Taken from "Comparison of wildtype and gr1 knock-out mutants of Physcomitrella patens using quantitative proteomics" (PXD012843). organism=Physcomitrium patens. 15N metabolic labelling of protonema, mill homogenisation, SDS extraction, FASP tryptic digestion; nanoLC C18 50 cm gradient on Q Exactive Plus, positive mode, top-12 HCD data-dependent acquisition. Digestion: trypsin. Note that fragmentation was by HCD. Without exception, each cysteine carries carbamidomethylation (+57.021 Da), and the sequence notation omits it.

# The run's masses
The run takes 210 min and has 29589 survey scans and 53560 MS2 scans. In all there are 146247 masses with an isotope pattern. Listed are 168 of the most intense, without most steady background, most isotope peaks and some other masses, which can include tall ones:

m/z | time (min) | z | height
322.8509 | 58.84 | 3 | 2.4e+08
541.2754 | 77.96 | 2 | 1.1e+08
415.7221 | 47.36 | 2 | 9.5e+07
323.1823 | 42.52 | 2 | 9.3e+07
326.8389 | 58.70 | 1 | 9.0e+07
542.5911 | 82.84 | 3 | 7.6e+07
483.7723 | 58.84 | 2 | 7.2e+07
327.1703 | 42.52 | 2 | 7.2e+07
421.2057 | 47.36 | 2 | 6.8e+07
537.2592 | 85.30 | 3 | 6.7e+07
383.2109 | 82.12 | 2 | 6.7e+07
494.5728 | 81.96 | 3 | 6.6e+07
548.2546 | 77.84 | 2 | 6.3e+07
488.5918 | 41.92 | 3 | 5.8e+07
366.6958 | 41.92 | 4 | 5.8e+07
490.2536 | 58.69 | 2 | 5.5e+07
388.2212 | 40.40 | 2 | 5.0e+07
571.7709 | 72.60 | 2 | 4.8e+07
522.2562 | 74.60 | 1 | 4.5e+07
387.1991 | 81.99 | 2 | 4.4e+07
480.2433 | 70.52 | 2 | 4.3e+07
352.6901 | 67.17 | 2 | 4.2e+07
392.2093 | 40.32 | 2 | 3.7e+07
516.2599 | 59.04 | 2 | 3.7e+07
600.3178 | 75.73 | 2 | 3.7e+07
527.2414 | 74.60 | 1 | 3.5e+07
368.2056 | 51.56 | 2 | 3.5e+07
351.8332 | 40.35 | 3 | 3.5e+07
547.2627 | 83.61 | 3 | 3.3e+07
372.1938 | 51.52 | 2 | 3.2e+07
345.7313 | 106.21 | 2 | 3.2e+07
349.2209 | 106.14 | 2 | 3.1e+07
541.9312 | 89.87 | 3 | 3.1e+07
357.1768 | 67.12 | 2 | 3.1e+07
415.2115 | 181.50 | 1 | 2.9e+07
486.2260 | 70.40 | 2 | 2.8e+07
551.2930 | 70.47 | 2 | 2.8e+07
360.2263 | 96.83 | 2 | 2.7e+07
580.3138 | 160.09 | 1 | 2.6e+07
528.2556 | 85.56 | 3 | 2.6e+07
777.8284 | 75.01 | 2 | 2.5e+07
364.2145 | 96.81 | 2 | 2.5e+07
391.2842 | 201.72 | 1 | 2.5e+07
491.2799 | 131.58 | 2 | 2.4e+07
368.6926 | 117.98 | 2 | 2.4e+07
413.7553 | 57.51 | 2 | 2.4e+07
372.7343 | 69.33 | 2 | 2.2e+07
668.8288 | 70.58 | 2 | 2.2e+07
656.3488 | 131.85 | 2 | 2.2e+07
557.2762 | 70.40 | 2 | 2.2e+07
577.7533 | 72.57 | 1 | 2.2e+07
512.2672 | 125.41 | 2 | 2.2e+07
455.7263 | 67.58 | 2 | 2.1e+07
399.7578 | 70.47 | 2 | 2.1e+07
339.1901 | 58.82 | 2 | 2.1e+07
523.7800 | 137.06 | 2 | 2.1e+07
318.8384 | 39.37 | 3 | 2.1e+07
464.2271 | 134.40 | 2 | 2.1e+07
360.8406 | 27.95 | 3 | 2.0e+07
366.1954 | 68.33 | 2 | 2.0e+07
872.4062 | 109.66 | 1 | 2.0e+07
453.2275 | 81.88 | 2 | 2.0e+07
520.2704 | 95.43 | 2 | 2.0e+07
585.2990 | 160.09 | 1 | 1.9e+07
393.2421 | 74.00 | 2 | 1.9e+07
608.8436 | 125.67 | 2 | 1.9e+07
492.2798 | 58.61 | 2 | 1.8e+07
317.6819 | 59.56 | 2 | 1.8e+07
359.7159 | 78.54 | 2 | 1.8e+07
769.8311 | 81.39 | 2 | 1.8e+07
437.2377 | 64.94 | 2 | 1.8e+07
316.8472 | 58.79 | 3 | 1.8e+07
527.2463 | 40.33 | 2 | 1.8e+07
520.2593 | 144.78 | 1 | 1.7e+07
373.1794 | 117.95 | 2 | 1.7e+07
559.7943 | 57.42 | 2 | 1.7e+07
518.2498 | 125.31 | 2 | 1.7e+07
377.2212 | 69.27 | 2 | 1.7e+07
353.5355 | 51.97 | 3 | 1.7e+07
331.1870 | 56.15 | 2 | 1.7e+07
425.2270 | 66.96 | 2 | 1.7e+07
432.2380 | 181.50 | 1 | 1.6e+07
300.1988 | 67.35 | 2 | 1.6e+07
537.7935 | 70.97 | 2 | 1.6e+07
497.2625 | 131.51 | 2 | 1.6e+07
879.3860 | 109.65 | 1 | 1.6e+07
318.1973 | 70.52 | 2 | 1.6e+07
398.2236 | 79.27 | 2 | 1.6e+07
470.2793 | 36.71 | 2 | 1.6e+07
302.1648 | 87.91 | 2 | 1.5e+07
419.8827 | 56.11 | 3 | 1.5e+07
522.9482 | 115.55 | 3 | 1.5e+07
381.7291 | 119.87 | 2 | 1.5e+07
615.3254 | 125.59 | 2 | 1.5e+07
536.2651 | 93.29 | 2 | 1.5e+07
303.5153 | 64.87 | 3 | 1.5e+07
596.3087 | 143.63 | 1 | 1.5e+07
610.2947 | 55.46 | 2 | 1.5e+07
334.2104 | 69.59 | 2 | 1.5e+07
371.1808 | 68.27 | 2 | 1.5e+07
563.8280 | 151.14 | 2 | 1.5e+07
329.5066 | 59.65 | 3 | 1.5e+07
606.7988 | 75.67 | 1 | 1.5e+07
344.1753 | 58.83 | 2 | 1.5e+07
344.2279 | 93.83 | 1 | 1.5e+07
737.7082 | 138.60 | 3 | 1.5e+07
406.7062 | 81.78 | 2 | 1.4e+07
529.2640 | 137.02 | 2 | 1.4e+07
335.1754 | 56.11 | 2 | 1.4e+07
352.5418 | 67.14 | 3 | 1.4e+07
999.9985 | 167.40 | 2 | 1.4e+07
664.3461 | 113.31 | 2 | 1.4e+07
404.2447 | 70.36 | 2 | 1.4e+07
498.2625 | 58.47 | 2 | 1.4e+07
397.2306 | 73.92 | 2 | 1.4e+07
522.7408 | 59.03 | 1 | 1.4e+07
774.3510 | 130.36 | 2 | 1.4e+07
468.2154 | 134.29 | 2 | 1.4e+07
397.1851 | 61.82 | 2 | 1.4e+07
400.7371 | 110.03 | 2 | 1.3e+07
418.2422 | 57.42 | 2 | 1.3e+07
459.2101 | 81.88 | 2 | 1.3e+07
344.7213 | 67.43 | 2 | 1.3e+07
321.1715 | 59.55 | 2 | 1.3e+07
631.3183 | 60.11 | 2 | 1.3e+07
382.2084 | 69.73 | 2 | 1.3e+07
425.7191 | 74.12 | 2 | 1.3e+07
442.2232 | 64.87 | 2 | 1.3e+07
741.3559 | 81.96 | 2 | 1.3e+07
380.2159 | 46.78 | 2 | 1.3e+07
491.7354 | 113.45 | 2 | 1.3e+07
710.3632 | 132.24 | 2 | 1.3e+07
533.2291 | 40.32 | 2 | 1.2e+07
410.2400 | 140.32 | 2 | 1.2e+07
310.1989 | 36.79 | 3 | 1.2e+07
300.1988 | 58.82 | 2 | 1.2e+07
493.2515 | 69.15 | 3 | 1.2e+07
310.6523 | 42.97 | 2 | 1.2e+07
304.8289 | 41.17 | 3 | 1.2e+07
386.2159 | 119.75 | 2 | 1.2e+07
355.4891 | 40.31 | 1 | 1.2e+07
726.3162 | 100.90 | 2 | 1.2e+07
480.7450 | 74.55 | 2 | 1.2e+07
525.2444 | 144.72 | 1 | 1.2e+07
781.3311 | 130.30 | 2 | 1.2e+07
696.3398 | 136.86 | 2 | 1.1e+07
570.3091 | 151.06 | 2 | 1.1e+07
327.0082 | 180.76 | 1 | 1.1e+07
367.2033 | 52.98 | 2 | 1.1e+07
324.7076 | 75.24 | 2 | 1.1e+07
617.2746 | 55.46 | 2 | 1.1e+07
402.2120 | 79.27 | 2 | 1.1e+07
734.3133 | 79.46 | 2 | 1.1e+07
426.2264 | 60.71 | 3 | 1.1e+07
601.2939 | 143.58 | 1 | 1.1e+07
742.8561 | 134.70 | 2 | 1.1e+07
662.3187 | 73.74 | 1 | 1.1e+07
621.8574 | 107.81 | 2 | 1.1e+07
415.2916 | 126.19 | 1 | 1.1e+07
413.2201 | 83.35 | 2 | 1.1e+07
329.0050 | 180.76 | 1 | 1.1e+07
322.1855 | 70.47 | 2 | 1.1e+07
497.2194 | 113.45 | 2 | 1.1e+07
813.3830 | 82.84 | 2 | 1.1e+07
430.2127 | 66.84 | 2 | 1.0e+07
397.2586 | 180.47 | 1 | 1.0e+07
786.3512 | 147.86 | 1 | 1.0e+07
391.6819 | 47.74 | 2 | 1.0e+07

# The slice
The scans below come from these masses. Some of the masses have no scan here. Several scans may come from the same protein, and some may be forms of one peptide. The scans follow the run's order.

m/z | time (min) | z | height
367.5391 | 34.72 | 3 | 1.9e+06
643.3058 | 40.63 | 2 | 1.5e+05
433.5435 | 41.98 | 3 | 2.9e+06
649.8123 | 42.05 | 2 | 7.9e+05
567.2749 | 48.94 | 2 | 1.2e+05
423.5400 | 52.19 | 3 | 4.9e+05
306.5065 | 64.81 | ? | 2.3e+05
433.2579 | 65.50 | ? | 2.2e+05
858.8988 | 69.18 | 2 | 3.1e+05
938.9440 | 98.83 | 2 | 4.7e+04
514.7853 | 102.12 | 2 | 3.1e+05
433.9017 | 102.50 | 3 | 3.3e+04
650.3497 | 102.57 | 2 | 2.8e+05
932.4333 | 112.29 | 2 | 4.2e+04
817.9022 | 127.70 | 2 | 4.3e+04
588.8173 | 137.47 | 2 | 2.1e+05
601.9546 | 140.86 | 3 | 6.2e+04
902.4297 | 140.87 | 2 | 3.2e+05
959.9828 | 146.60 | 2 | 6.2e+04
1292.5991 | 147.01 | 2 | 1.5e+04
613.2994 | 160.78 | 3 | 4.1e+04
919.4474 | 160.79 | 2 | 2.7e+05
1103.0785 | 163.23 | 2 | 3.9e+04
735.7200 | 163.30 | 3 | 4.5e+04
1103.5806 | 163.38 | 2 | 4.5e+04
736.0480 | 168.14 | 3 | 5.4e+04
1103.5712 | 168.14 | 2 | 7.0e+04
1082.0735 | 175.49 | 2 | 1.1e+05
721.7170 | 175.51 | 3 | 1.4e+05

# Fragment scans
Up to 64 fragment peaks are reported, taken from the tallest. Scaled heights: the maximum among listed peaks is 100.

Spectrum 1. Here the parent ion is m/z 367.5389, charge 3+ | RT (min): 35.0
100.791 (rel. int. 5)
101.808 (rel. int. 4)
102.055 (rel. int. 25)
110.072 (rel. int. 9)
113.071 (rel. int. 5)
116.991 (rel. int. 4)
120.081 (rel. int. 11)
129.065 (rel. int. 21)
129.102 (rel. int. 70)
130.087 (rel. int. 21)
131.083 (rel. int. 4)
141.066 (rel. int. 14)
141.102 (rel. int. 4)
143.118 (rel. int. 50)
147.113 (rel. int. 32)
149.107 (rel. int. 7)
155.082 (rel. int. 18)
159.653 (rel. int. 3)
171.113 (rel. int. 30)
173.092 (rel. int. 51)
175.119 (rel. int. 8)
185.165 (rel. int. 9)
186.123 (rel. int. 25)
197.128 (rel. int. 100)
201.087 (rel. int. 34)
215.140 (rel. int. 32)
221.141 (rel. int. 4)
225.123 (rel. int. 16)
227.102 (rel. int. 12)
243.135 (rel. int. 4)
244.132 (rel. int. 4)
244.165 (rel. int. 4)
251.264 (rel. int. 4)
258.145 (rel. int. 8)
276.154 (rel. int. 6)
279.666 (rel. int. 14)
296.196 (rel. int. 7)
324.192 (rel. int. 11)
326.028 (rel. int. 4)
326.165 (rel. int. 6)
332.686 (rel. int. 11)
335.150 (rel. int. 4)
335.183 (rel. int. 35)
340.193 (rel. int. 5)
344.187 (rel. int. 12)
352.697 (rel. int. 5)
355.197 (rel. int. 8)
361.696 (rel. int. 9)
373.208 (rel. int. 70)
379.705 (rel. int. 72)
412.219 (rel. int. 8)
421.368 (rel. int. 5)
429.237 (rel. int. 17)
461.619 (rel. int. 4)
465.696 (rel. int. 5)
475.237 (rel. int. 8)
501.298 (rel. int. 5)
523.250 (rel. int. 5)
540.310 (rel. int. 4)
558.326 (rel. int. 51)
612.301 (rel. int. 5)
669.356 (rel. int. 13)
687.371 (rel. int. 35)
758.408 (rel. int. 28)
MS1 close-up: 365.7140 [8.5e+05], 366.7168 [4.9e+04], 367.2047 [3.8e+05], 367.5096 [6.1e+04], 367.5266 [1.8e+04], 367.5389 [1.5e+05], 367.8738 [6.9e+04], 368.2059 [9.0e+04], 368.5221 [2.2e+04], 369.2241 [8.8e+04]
Annotated peaks: 147.113: y1, 276.154: y2, 373.208: y3, 501.298: y4, 558.326: y5, 279.666: y5^2, 687.371: y6, 344.187: y6^2, 758.408: y7, 379.705: y7^2, 429.237: y8^2, 243.135: b2, 129.102: y1-H2O, 130.087: y1-NH3, 258.145: y2-H2O, 355.197: y3-H2O, 540.310: y5-H2O, 669.356: y6-H2O, 335.183: y6-H2O^2, 225.123: b2-H2O, 324.192: b3-H2O, 102.055: a1, 215.140: a2, 143.118: internal VA-CO, 171.113: internal VA, 173.092: internal AE-CO, 186.123: internal GK, 201.087: internal AE, 227.102: internal PE, 412.219: internal EGKP
Call: ELVAEGKPEK with an M+1 precursor, 99%

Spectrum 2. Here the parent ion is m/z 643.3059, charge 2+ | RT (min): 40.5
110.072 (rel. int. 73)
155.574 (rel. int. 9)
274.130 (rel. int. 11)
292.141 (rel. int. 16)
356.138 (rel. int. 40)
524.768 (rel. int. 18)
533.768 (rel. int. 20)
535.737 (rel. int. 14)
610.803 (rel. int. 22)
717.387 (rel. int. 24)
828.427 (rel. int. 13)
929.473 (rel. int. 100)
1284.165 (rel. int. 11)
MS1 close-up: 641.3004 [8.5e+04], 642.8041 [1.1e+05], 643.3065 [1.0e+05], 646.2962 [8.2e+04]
Annotated peaks: 717.387: y7, 929.473: y9, 533.768: y10^2, 356.138: b3, 524.768: y10-H2O^2, 292.141: b3-CH4SO, 610.803: precursor-CH4SO^2, 110.072: H immonium
Call: M[+15.9949]AHPDGELATAR with an M+1 precursor, 85%

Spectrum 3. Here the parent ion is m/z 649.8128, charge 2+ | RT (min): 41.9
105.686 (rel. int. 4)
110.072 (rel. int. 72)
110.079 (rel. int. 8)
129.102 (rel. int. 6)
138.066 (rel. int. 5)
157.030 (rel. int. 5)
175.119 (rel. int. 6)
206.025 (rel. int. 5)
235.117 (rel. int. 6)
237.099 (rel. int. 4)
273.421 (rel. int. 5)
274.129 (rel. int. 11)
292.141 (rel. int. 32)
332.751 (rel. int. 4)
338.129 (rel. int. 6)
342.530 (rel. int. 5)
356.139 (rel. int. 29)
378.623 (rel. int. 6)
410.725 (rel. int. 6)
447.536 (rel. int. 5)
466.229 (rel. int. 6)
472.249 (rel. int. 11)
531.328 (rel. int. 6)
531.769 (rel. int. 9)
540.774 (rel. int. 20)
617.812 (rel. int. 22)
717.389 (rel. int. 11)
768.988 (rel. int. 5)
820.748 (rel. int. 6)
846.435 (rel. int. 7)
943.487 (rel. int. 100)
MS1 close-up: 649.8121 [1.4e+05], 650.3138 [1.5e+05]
Annotated peaks: 175.119: y1, 531.328: y5, 717.389: y7, 846.435: y8, 943.487: y9, 472.249: y9^2, 540.774: y10^2, 356.139: b3, 531.769: y10-H2O^2, 292.141: b3-CH4SO, 338.129: b3-H2O, 617.812: precursor-CH4SO^2, 235.117: internal HP, 110.072: H immonium
Call: M[+15.9949]AHPEGELATAR, 99%

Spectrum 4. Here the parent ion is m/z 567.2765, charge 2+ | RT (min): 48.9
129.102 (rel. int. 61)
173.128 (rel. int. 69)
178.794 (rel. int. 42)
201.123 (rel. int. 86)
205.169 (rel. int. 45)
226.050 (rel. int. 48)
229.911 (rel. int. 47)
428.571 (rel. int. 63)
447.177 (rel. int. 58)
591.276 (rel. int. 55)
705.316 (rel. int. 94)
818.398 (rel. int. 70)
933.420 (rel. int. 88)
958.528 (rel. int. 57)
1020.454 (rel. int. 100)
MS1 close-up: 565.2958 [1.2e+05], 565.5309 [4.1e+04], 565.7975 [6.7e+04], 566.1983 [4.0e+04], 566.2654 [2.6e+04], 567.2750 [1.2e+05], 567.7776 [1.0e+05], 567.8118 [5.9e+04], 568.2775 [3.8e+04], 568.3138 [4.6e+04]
Annotated peaks: 591.276: y5, 705.316: y6, 818.398: y7, 933.420: y8, 1020.454: y9, 201.123: b2, 173.128: a2
Call: ISDINSEEAR, 99%

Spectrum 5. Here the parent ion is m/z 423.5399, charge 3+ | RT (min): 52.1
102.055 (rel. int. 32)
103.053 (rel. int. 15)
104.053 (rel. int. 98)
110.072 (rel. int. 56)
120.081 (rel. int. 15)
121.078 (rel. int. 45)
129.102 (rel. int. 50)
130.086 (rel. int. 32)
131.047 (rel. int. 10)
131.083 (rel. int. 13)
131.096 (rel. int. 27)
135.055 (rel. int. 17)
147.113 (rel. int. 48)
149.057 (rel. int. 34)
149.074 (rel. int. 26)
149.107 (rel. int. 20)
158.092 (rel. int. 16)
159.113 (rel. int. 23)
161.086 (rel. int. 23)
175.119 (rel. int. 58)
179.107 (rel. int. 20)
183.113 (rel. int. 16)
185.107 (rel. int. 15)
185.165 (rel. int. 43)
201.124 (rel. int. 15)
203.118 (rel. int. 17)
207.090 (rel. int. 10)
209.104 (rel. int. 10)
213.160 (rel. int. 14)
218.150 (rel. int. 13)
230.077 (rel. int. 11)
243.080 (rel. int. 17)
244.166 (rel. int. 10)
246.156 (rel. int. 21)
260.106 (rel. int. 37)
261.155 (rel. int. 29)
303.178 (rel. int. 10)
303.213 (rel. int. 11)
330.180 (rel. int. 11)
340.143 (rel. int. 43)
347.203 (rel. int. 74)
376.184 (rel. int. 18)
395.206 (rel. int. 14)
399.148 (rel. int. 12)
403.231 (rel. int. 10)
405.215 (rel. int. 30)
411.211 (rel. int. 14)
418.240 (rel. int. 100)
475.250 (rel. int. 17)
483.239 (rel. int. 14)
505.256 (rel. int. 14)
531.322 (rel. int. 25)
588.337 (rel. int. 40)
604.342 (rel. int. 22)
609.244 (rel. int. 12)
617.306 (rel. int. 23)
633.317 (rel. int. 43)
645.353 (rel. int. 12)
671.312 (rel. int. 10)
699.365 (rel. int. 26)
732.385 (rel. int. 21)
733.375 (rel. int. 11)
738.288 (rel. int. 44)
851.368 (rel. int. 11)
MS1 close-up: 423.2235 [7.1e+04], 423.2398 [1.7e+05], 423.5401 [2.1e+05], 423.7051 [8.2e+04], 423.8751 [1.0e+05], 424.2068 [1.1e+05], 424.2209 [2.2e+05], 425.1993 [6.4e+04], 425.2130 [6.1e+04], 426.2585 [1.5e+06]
Annotated peaks: 175.119: y1, 246.156: y2, 347.203: y3, 418.240: y4, 531.322: y5, 340.143: b3, 609.244: b6, 738.288: b7, 851.368: b8, 158.092: y1-NH3, 330.180: y3-NH3, 399.148: internal PDGE, 102.055: E immonium, 104.053: M immonium, 110.072: H immonium
Call: MAHPDGELATAR, 99%

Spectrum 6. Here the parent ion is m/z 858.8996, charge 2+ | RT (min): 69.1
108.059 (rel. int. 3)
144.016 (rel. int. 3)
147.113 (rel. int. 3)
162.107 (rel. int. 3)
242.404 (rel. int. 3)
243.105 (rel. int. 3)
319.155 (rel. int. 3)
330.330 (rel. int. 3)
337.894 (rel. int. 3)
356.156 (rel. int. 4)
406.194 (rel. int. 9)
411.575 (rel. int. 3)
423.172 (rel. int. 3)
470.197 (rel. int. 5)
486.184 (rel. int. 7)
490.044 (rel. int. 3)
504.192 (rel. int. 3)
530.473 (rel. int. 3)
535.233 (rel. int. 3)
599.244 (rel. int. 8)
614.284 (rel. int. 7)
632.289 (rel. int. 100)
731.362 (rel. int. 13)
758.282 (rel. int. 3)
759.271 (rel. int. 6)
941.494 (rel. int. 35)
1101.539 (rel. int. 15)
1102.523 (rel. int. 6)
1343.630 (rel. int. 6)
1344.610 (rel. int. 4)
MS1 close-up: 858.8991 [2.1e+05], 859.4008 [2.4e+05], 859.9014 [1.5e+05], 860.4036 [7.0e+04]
Annotated peaks: 147.113: y1, 406.194: y4, 535.233: y5, 632.289: y6, 731.362: y7, 941.494: y9, 1101.539: y10, 1343.630: y12, 614.284: y6-H2O, 356.156: b5-H2O, 470.197: b6-H2O, 599.244: b7-NH3, 758.282: b8-H2O, 759.271: b8-NH3, 486.184: internal PEGSD
Call: GSGTANQCPIVPEGSDK, 99%

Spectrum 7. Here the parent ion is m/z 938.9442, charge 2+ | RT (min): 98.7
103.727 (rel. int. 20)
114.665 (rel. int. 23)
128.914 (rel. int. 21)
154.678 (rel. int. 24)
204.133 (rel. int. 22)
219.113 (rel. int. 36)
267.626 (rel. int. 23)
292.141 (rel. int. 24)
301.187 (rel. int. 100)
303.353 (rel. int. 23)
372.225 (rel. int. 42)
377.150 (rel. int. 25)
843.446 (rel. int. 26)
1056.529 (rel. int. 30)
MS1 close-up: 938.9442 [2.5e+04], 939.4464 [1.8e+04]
Annotated peaks: 204.133: y2, 301.187: y3, 372.225: y4, 1056.529: y11
Call: STTTDTDVNVDADAVAPGK, 60%

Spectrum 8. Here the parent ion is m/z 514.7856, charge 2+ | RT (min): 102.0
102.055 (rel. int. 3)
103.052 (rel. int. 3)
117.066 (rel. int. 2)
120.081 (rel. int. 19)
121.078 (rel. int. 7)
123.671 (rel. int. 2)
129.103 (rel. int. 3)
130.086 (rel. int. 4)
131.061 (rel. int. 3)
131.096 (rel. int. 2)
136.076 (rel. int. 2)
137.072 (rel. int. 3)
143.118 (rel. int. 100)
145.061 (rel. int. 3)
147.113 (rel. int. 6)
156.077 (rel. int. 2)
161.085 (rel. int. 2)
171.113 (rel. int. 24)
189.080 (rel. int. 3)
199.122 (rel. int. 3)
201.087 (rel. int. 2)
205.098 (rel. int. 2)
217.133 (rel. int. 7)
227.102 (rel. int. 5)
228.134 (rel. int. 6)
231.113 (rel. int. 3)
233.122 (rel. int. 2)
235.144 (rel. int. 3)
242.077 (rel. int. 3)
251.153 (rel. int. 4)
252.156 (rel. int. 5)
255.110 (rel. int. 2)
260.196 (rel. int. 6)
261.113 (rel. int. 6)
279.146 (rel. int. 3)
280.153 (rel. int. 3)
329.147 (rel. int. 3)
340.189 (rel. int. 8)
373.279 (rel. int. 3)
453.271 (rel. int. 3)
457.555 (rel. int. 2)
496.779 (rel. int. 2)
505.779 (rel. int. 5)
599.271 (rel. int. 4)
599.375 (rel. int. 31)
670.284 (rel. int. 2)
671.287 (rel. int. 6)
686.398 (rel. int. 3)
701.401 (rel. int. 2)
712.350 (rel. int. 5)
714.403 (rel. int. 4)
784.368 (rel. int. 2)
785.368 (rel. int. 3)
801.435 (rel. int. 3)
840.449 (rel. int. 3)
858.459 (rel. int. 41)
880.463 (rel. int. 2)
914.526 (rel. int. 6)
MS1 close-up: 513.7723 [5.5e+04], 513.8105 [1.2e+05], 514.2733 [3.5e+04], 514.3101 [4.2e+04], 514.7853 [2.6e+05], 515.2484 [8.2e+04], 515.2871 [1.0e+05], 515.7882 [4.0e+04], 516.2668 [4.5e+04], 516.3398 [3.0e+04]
Annotated peaks: 147.113: y1, 260.196: y2, 373.279: y3, 599.375: y5, 714.403: y6, 801.435: y7, 858.459: y8, 171.113: b2, 228.134: b3, 129.103: y1-H2O, 130.086: y1-NH3, 840.449: y8-H2O, 143.118: a2, 505.779: precursor-H2O^2, 117.066: internal GS-CO, 145.061: internal GS, 227.102: internal PE, 340.189: internal PEL, 453.271: internal PELL, 102.055: E immonium
Call: GLGSDPELLK, 99%

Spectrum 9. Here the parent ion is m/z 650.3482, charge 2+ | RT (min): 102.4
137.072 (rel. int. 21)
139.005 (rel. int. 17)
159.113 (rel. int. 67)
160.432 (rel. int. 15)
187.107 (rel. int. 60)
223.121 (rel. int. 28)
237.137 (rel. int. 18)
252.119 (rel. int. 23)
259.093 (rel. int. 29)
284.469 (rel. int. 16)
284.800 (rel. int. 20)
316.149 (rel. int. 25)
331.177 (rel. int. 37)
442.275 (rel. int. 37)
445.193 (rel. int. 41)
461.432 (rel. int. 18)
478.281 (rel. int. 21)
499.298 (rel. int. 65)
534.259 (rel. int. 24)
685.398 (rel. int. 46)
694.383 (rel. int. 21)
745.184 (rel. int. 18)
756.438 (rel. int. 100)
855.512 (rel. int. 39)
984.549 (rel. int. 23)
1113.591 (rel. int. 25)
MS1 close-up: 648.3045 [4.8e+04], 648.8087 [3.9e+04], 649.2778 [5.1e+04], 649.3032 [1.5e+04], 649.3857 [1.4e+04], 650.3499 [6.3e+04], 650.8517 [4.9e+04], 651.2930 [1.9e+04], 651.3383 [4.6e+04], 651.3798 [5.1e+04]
Annotated peaks: 442.275: y4, 499.298: y5, 685.398: y7, 756.438: y8, 855.512: y9, 984.549: y10, 1113.591: y11, 187.107: b2, 316.149: b3, 445.193: b4, 159.113: a2, 259.093: internal EE
Call: SVEEVASVGPGIR, 99%

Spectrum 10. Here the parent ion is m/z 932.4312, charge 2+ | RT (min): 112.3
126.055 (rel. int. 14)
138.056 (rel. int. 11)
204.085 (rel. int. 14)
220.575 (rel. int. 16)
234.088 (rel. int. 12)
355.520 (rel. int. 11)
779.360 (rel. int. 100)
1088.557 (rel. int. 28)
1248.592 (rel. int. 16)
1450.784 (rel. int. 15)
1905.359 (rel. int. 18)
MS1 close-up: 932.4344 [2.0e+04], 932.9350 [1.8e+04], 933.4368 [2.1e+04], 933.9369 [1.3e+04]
Compared with scan 6, this peptide measures about 147.06 Da heavier. Moved by the same mass: that scan's y6 to 779.360 (y7 here), y9 to 1088.557 (y10 here), y10 to 1248.592 (y11 here).
Annotated peaks: 779.360: y7, 1088.557: y10, 1248.592: y11
Call: GSGTANQCPIVPEGSDKF, 60%

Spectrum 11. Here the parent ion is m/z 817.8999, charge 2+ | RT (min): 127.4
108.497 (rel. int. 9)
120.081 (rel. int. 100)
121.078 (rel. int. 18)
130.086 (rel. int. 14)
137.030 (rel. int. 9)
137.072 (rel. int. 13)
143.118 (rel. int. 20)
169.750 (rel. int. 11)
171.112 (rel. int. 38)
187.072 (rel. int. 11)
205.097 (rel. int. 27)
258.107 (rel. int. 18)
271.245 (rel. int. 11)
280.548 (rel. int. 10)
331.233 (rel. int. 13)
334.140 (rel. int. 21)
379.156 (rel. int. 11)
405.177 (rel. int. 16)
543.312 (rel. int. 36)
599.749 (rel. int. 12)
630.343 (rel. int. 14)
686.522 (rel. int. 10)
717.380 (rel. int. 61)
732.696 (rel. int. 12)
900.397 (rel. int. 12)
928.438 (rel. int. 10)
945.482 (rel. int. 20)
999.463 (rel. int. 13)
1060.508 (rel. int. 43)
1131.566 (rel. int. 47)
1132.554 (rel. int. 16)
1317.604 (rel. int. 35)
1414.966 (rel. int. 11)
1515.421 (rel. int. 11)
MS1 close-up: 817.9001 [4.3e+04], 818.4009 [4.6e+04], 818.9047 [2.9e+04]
Annotated peaks: 331.233: y3, 543.312: y5, 630.343: y6, 717.380: y7, 945.482: y9, 1060.508: y10, 1131.566: y11, 1317.604: y13, 171.112: b2, 130.086: y1-NH3, 900.397: b9-H2O, 143.118: a2, 187.072: internal GE, 205.097: internal FG, 258.107: internal GEA, 334.140: internal FGE, 405.177: internal AFGE, 120.081: F immonium
Call: VAFGEADEVSSPDALK, 99%

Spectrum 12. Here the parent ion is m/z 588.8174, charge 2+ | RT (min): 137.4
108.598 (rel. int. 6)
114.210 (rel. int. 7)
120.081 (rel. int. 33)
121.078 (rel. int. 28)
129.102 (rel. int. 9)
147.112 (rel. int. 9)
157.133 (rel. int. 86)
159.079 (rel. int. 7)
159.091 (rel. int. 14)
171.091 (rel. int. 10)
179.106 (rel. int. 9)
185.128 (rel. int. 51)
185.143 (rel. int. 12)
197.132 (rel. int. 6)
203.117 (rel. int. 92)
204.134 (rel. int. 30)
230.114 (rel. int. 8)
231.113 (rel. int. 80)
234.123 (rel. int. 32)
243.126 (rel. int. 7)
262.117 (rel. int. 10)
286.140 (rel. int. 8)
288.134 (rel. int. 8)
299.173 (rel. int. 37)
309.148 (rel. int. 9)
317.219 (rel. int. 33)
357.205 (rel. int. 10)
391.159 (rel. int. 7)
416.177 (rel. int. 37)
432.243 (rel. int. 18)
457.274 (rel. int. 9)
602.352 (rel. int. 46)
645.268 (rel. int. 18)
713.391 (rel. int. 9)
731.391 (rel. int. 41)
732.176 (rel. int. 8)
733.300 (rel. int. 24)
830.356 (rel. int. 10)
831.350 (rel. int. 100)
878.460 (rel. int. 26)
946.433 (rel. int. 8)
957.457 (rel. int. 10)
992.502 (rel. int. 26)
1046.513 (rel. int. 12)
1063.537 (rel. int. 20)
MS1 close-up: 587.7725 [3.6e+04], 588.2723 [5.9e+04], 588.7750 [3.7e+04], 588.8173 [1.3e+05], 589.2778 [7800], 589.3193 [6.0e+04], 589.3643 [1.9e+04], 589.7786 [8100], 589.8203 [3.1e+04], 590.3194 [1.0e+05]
Annotated peaks: 147.112: y1, 204.134: y2, 317.219: y3, 432.243: y4, 602.352: y6, 731.391: y7, 878.460: y8, 992.502: y9, 1063.537: y10, 185.128: b2, 299.173: b3, 129.102: y1-H2O, 713.391: y7-H2O, 1046.513: y10-NH3, 157.133: a2, 234.123: internal NF-CO, 262.117: internal NF, 286.140: internal GLD, 391.159: internal NFE, 120.081: F immonium
Call: LANFEGLDLGK, 99%

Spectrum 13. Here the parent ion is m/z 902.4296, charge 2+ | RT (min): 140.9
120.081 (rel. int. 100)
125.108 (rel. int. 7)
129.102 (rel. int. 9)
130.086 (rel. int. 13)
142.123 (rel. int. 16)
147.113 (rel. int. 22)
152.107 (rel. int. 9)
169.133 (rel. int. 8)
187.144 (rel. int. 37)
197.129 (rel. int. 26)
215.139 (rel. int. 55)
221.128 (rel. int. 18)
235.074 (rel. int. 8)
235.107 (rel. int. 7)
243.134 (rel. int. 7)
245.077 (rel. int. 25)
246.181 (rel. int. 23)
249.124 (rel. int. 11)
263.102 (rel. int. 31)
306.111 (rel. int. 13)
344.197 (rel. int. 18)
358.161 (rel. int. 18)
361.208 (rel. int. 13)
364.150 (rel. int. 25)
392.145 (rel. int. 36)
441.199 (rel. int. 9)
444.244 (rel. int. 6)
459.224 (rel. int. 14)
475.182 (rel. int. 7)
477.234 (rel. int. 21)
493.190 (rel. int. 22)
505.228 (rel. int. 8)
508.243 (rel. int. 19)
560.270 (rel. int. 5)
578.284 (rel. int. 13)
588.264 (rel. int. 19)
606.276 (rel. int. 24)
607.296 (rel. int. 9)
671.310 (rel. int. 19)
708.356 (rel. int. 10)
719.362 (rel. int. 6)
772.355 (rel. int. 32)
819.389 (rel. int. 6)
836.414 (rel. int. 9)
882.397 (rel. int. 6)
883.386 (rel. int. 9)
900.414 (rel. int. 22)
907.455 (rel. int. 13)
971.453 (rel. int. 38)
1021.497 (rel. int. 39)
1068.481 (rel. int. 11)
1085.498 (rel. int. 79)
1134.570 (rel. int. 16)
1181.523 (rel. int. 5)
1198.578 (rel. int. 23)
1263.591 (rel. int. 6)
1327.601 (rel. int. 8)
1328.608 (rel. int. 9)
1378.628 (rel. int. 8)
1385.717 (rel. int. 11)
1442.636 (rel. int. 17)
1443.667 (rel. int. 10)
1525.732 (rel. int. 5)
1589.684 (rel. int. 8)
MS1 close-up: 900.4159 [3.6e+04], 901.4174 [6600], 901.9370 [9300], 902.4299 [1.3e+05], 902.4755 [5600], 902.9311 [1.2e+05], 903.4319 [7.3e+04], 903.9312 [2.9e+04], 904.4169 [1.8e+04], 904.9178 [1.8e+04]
Annotated peaks: 147.113: y1, 246.181: y2, 361.208: y3, 508.243: y4, 671.310: y5, 772.355: y6, 900.414: y7, 971.453: y8, 1085.498: y9, 1198.578: y10, 1442.636: y12, 215.139: b2, 477.234: b4, 606.276: b5, 719.362: b6, 129.102: y1-H2O, 130.086: y1-NH3, 444.244: y4-CH4SO, 708.356: y6-CH4SO, 836.414: y7-CH4SO, 882.397: y7-H2O, 883.386: y7-NH3, 907.455: y8-CH4SO, 1021.497: y9-CH4SO, 197.129: b2-H2O, 344.197: b3-H2O, 459.224: b4-H2O, 588.264: b5-H2O, 187.144: a2, 578.284: a5, 221.128: internal TF-CO, 235.107: internal FD-CO, 243.134: internal EI, 245.077: internal DE, 249.124: internal TF, 263.102: internal FD, 358.161: internal DEI, 364.150: internal TFD, 392.145: internal FDE, 493.190: internal TFDE, 505.228: internal FDEI, 120.081: F immonium
Call: LTFDEINAQTYM[+15.9949]DVK, 99%

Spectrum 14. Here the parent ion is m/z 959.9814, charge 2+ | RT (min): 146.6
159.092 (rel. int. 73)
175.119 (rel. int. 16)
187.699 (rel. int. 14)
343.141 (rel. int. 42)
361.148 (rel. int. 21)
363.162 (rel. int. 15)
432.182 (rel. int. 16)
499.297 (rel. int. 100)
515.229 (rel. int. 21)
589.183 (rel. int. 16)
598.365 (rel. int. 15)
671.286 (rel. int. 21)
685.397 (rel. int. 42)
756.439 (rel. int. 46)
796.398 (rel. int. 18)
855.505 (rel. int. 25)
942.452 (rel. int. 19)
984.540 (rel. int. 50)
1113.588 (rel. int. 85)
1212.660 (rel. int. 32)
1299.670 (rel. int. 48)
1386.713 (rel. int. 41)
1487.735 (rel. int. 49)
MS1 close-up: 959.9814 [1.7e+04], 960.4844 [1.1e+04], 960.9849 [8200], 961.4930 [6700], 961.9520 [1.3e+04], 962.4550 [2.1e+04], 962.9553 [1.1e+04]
Relative to scan 9, the neutral mass is about 619.27 Da heavier. Shared peaks include that scan's y5, y7, y8, y9, y10 and y11.
Annotated peaks: 175.119: y1, 499.297: y5, 598.365: y6, 685.397: y7, 756.439: y8, 855.505: y9, 984.540: y10, 1113.588: y11, 1212.660: y12, 1299.670: y13, 1386.713: y14, 361.148: b3, 432.182: b4, 343.141: b3-H2O, 515.229: b5-H2O, 159.092: W immonium
Call: SSWATSSVEEVASVGPGIR, 99%

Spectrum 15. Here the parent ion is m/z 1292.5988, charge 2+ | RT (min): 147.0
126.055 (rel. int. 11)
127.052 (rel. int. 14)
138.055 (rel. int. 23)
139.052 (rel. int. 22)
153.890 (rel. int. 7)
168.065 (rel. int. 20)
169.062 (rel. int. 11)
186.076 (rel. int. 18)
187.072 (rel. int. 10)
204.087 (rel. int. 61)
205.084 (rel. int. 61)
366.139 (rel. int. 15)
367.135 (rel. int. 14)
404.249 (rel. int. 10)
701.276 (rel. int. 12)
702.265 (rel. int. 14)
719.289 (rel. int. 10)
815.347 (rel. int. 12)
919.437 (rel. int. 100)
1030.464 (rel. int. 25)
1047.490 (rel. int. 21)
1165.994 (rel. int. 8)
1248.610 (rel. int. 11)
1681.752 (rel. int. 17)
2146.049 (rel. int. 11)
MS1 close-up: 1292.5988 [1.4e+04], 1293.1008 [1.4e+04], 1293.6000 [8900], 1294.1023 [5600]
Annotated peaks: 404.249: y4, 919.437: y9, 1047.490: y10, 719.289: b7, 1030.464: y10-NH3, 701.276: b7-H2O, 702.265: b7-NH3, 815.347: b8-NH3
Call: SNTETGEIAGTFESIQPSDTDLGSK, 60%

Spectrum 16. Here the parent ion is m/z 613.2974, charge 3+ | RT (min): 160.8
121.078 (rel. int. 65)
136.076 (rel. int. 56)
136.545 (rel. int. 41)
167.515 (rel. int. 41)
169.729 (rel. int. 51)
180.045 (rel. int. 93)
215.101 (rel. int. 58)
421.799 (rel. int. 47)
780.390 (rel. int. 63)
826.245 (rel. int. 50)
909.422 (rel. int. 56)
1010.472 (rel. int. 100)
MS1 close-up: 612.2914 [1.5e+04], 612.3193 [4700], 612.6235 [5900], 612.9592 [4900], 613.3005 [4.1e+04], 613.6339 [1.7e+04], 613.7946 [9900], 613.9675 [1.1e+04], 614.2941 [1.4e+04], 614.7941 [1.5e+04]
Annotated peaks: 780.390: y6, 909.422: y7, 1010.472: y8, 215.101: b2, 136.076: Y immonium
Call: [+42.0106]-ATAEVTNVTEYEELAR, 90%

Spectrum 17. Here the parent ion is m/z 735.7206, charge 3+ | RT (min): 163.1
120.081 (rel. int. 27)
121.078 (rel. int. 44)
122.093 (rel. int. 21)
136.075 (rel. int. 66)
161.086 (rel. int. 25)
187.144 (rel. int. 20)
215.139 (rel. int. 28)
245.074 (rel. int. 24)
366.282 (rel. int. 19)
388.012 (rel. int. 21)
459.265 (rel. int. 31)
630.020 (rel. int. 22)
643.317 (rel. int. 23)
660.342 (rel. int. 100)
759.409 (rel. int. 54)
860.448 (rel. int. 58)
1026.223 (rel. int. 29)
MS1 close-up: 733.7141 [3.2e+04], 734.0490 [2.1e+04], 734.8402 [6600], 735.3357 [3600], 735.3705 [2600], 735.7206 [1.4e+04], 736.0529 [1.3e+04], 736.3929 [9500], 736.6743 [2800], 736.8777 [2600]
Annotated peaks: 459.265: y4, 660.342: y6, 759.409: y7, 860.448: y8, 215.139: b2, 643.317: y6-NH3, 187.144: a2, 245.074: internal DE, 136.075: Y immonium
Call: LTYTLDEIEGPLTVSNGNLR, 90%

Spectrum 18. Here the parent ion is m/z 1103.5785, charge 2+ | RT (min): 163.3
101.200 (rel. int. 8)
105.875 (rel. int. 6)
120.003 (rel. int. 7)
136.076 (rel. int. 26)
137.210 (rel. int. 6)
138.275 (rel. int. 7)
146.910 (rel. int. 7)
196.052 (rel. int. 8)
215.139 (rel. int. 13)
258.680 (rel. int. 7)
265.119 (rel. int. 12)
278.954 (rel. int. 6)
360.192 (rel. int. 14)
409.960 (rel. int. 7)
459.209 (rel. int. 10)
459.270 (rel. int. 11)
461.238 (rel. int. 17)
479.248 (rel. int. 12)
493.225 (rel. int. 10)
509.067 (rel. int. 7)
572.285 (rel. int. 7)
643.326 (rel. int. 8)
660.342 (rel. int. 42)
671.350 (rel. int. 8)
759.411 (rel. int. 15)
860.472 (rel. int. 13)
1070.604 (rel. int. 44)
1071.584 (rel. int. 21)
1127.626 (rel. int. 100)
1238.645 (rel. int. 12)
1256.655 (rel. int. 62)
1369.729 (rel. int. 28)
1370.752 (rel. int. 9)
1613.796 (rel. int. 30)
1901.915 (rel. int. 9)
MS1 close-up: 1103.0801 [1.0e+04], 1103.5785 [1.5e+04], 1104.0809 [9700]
Annotated peaks: 459.270: y4, 660.342: y6, 759.411: y7, 860.472: y8, 1070.604: y10, 1127.626: y11, 1256.655: y12, 1369.729: y13, 1613.796: y15, 215.139: b2, 479.248: b4, 643.326: y6-NH3, 1238.645: y12-H2O, 360.192: b3-H2O, 461.238: b4-H2O, 265.119: internal TY, 459.209: internal TLDE, 493.225: internal YTLD, 136.076: Y immonium
Call: LTYTLDEIEGPLTVSNGNLR with an M+1 precursor, 99%

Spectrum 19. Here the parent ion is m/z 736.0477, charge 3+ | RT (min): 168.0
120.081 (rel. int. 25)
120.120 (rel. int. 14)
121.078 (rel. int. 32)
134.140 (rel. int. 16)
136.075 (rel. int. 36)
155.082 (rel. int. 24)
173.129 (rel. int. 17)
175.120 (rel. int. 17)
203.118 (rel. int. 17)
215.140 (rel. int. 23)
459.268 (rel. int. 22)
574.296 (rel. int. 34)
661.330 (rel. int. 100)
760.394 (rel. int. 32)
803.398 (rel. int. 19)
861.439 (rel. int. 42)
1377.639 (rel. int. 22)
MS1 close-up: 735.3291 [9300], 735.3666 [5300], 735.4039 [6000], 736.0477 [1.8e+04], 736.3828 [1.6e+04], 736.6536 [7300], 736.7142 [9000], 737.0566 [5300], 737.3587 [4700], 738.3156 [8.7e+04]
Against scan 17, the neutral mass is about 0.98 Da heavier. Recurring here: scan 17's b2 and y4. Shifted by that mass: that scan's y6 to 661.330, y7 to 760.394, y8 to 861.439.
Annotated peaks: 175.120: y1, 459.268: y4, 574.296: y5, 661.330: y6, 760.394: y7, 861.439: y8, 215.140: b2, 155.082: internal GP, 136.075: Y immonium
Call: LTYTLDEIEGPLTVSN[+0.9840]GNLR, 90%

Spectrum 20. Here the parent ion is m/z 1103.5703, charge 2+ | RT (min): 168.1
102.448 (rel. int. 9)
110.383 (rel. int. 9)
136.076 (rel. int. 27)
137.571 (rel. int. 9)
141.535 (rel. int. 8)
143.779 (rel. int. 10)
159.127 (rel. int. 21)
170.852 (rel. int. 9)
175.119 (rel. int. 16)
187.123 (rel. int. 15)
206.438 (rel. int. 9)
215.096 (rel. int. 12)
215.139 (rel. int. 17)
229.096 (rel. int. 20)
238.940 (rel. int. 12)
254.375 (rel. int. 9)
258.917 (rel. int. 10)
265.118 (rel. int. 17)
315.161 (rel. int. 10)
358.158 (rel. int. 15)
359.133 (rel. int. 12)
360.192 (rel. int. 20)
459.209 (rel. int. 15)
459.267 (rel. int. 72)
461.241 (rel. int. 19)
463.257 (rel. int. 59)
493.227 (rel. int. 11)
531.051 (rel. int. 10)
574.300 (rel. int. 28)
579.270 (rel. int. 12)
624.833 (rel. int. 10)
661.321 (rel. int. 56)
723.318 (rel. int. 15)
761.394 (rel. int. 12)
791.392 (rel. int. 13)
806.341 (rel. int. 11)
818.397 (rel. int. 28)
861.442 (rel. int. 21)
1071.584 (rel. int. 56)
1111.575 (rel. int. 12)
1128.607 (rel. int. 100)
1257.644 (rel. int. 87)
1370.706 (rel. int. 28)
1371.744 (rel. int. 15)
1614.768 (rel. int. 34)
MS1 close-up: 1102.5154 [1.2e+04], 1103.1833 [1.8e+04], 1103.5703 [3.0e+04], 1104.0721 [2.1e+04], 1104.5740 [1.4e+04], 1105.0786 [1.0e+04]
Same neutral mass as scan 19, at another charge and at about the same time. Recurring here: that scan's b2, y1, y4, y5, y6 and y8.
Annotated peaks: 175.119: y1, 459.267: y4, 574.300: y5, 661.321: y6, 861.442: y8, 1071.584: y10, 1128.607: y11, 1257.644: y12, 1370.706: y13, 1614.768: y15, 215.139: b2, 1111.575: y11-NH3, 360.192: b3-H2O, 461.241: b4-H2O, 818.397: b7-H2O, 265.118: internal TY, 358.158: internal LDE, 459.209: internal TLDE, 493.227: internal YTLD, 136.076: Y immonium
Call: LTYTLDEIEGPLTVSN[+0.9840]GNLR, 99%

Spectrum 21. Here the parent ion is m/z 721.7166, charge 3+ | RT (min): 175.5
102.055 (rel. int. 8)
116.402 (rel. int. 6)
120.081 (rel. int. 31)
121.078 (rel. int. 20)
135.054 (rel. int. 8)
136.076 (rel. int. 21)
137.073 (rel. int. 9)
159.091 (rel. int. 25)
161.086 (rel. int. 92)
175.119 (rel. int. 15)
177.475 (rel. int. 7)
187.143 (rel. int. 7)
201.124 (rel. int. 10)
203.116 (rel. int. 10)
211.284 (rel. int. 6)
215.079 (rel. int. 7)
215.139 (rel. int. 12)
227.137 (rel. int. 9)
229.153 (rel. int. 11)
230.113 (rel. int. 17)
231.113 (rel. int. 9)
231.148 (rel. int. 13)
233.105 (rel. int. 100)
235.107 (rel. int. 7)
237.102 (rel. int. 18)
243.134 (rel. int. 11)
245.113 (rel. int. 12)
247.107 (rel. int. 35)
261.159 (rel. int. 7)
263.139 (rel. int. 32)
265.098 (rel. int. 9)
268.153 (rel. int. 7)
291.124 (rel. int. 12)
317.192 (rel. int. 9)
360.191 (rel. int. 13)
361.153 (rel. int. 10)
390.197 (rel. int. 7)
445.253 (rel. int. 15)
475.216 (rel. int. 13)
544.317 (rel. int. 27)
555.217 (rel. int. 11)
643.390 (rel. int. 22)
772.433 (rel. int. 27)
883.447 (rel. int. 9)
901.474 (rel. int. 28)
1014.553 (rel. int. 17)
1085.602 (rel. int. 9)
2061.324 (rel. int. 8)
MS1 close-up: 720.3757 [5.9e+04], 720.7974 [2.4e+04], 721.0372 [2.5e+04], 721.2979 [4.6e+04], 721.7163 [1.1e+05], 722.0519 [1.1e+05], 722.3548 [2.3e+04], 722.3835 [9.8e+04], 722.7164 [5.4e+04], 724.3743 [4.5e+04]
Annotated peaks: 175.119: y1, 317.192: y3, 445.253: y4, 544.317: y5, 643.390: y6, 772.433: y7, 901.474: y8, 1014.553: y9, 1085.602: y10, 883.447: y8-H2O, 102.055: E immonium, 136.076: Y immonium
Call: QLDYVSATISALEEVVQAAR, 90%

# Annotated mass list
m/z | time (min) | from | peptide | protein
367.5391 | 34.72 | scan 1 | ELVAEGKPEK with an M+1 precursor | 33 kDa subunit of oxygen evolving system of photosystem II (A9SA96)
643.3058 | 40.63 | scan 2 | M[+15.9949]AHPDGELATAR with an M+1 precursor | a variant or close relative of (S)-2-hydroxy-acid oxidase (A9SRU3)
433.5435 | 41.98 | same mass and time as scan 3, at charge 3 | M[+15.9949]AHPEGELATAR | (S)-2-hydroxy-acid oxidase (A9SRU3)
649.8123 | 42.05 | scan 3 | M[+15.9949]AHPEGELATAR | (S)-2-hydroxy-acid oxidase (A9SRU3)
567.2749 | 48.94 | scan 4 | ISDINSEEAR | PHYPADRAFT_213576
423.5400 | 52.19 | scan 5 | MAHPDGELATAR | a variant or close relative of (S)-2-hydroxy-acid oxidase (A9SRU3)
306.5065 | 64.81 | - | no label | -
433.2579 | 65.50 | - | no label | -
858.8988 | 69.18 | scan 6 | GSGTANQCPIVPEGSDK | 33 kDa subunit of oxygen evolving system of photosystem II (A9SA96)
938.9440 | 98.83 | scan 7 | STTTDTDVNVDADAVAPGK (uncertain) | PHYPADRAFT_213576, if the peptide is right
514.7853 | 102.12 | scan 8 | GLGSDPELLK | Chlorophyll a-b binding protein, chloroplastic (A0A2K1K0C7)
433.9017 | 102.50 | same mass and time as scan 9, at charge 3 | SVEEVASVGPGIR | (S)-2-hydroxy-acid oxidase (A9SRU3)
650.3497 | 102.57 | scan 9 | SVEEVASVGPGIR | (S)-2-hydroxy-acid oxidase (A9SRU3)
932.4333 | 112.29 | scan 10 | GSGTANQCPIVPEGSDKF (uncertain) | 33 kDa subunit of oxygen evolving system of photosystem II (A9SA96), if the peptide is right
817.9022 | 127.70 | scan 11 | VAFGEADEVSSPDALK | Uncharacterized protein (A0A2K1IJK1)
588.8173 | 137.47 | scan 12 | LANFEGLDLGK | (S)-2-hydroxy-acid oxidase (A9SRU3)
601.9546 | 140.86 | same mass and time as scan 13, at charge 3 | LTFDEINAQTYM[+15.9949]DVK | 33 kDa subunit of oxygen evolving system of photosystem II (A9SA96)
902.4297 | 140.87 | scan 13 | LTFDEINAQTYM[+15.9949]DVK | 33 kDa subunit of oxygen evolving system of photosystem II (A9SA96)
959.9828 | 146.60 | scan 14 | SSWATSSVEEVASVGPGIR | (S)-2-hydroxy-acid oxidase (A9SRU3)
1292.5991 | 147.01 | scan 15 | SNTETGEIAGTFESIQPSDTDLGSK (uncertain) | 33 kDa subunit of oxygen evolving system of photosystem II (A9SA96), if the peptide is right
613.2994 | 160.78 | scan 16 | [+42.0106]-ATAEVTNVTEYEELAR | a variant or close relative of (S)-2-hydroxy-acid oxidase (A9SRU3)
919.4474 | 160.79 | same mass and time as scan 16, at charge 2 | [+42.0106]-ATAEVTNVTEYEELAR | a variant or close relative of (S)-2-hydroxy-acid oxidase (A9SRU3)
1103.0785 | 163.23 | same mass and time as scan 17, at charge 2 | LTYTLDEIEGPLTVSNGNLR | 33 kDa subunit of oxygen evolving system of photosystem II (A9SA96)
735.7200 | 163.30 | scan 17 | LTYTLDEIEGPLTVSNGNLR | 33 kDa subunit of oxygen evolving system of photosystem II (A9SA96)
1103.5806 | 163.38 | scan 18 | LTYTLDEIEGPLTVSNGNLR with an M+1 precursor | 33 kDa subunit of oxygen evolving system of photosystem II (A9SA96)
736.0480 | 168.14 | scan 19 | LTYTLDEIEGPLTVSN[+0.9840]GNLR | 33 kDa subunit of oxygen evolving system of photosystem II (A9SA96)
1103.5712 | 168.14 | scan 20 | LTYTLDEIEGPLTVSN[+0.9840]GNLR | 33 kDa subunit of oxygen evolving system of photosystem II (A9SA96)
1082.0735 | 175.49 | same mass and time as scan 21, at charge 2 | QLDYVSATISALEEVVQAAR | (S)-2-hydroxy-acid oxidase (A9SRU3)
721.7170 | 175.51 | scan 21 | QLDYVSATISALEEVVQAAR | (S)-2-hydroxy-acid oxidase (A9SRU3)

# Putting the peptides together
- Scans 1, 6, 13, 17, 18, 19 and 20: 4 peptides of 33 kDa subunit of oxygen evolving system of photosystem II (PHYPA_006634, A9SA96). These scans cover residues 87-118, 162-181 and 211-220 of its 327 residues. Scans 10 and 15 may belong here too.
- Scans 2, 3, 5, 9, 12, 14, 16 and 21: 7 peptides of (S)-2-hydroxy-acid oxidase (LOC112296042, A9SRU3) or of its close relatives.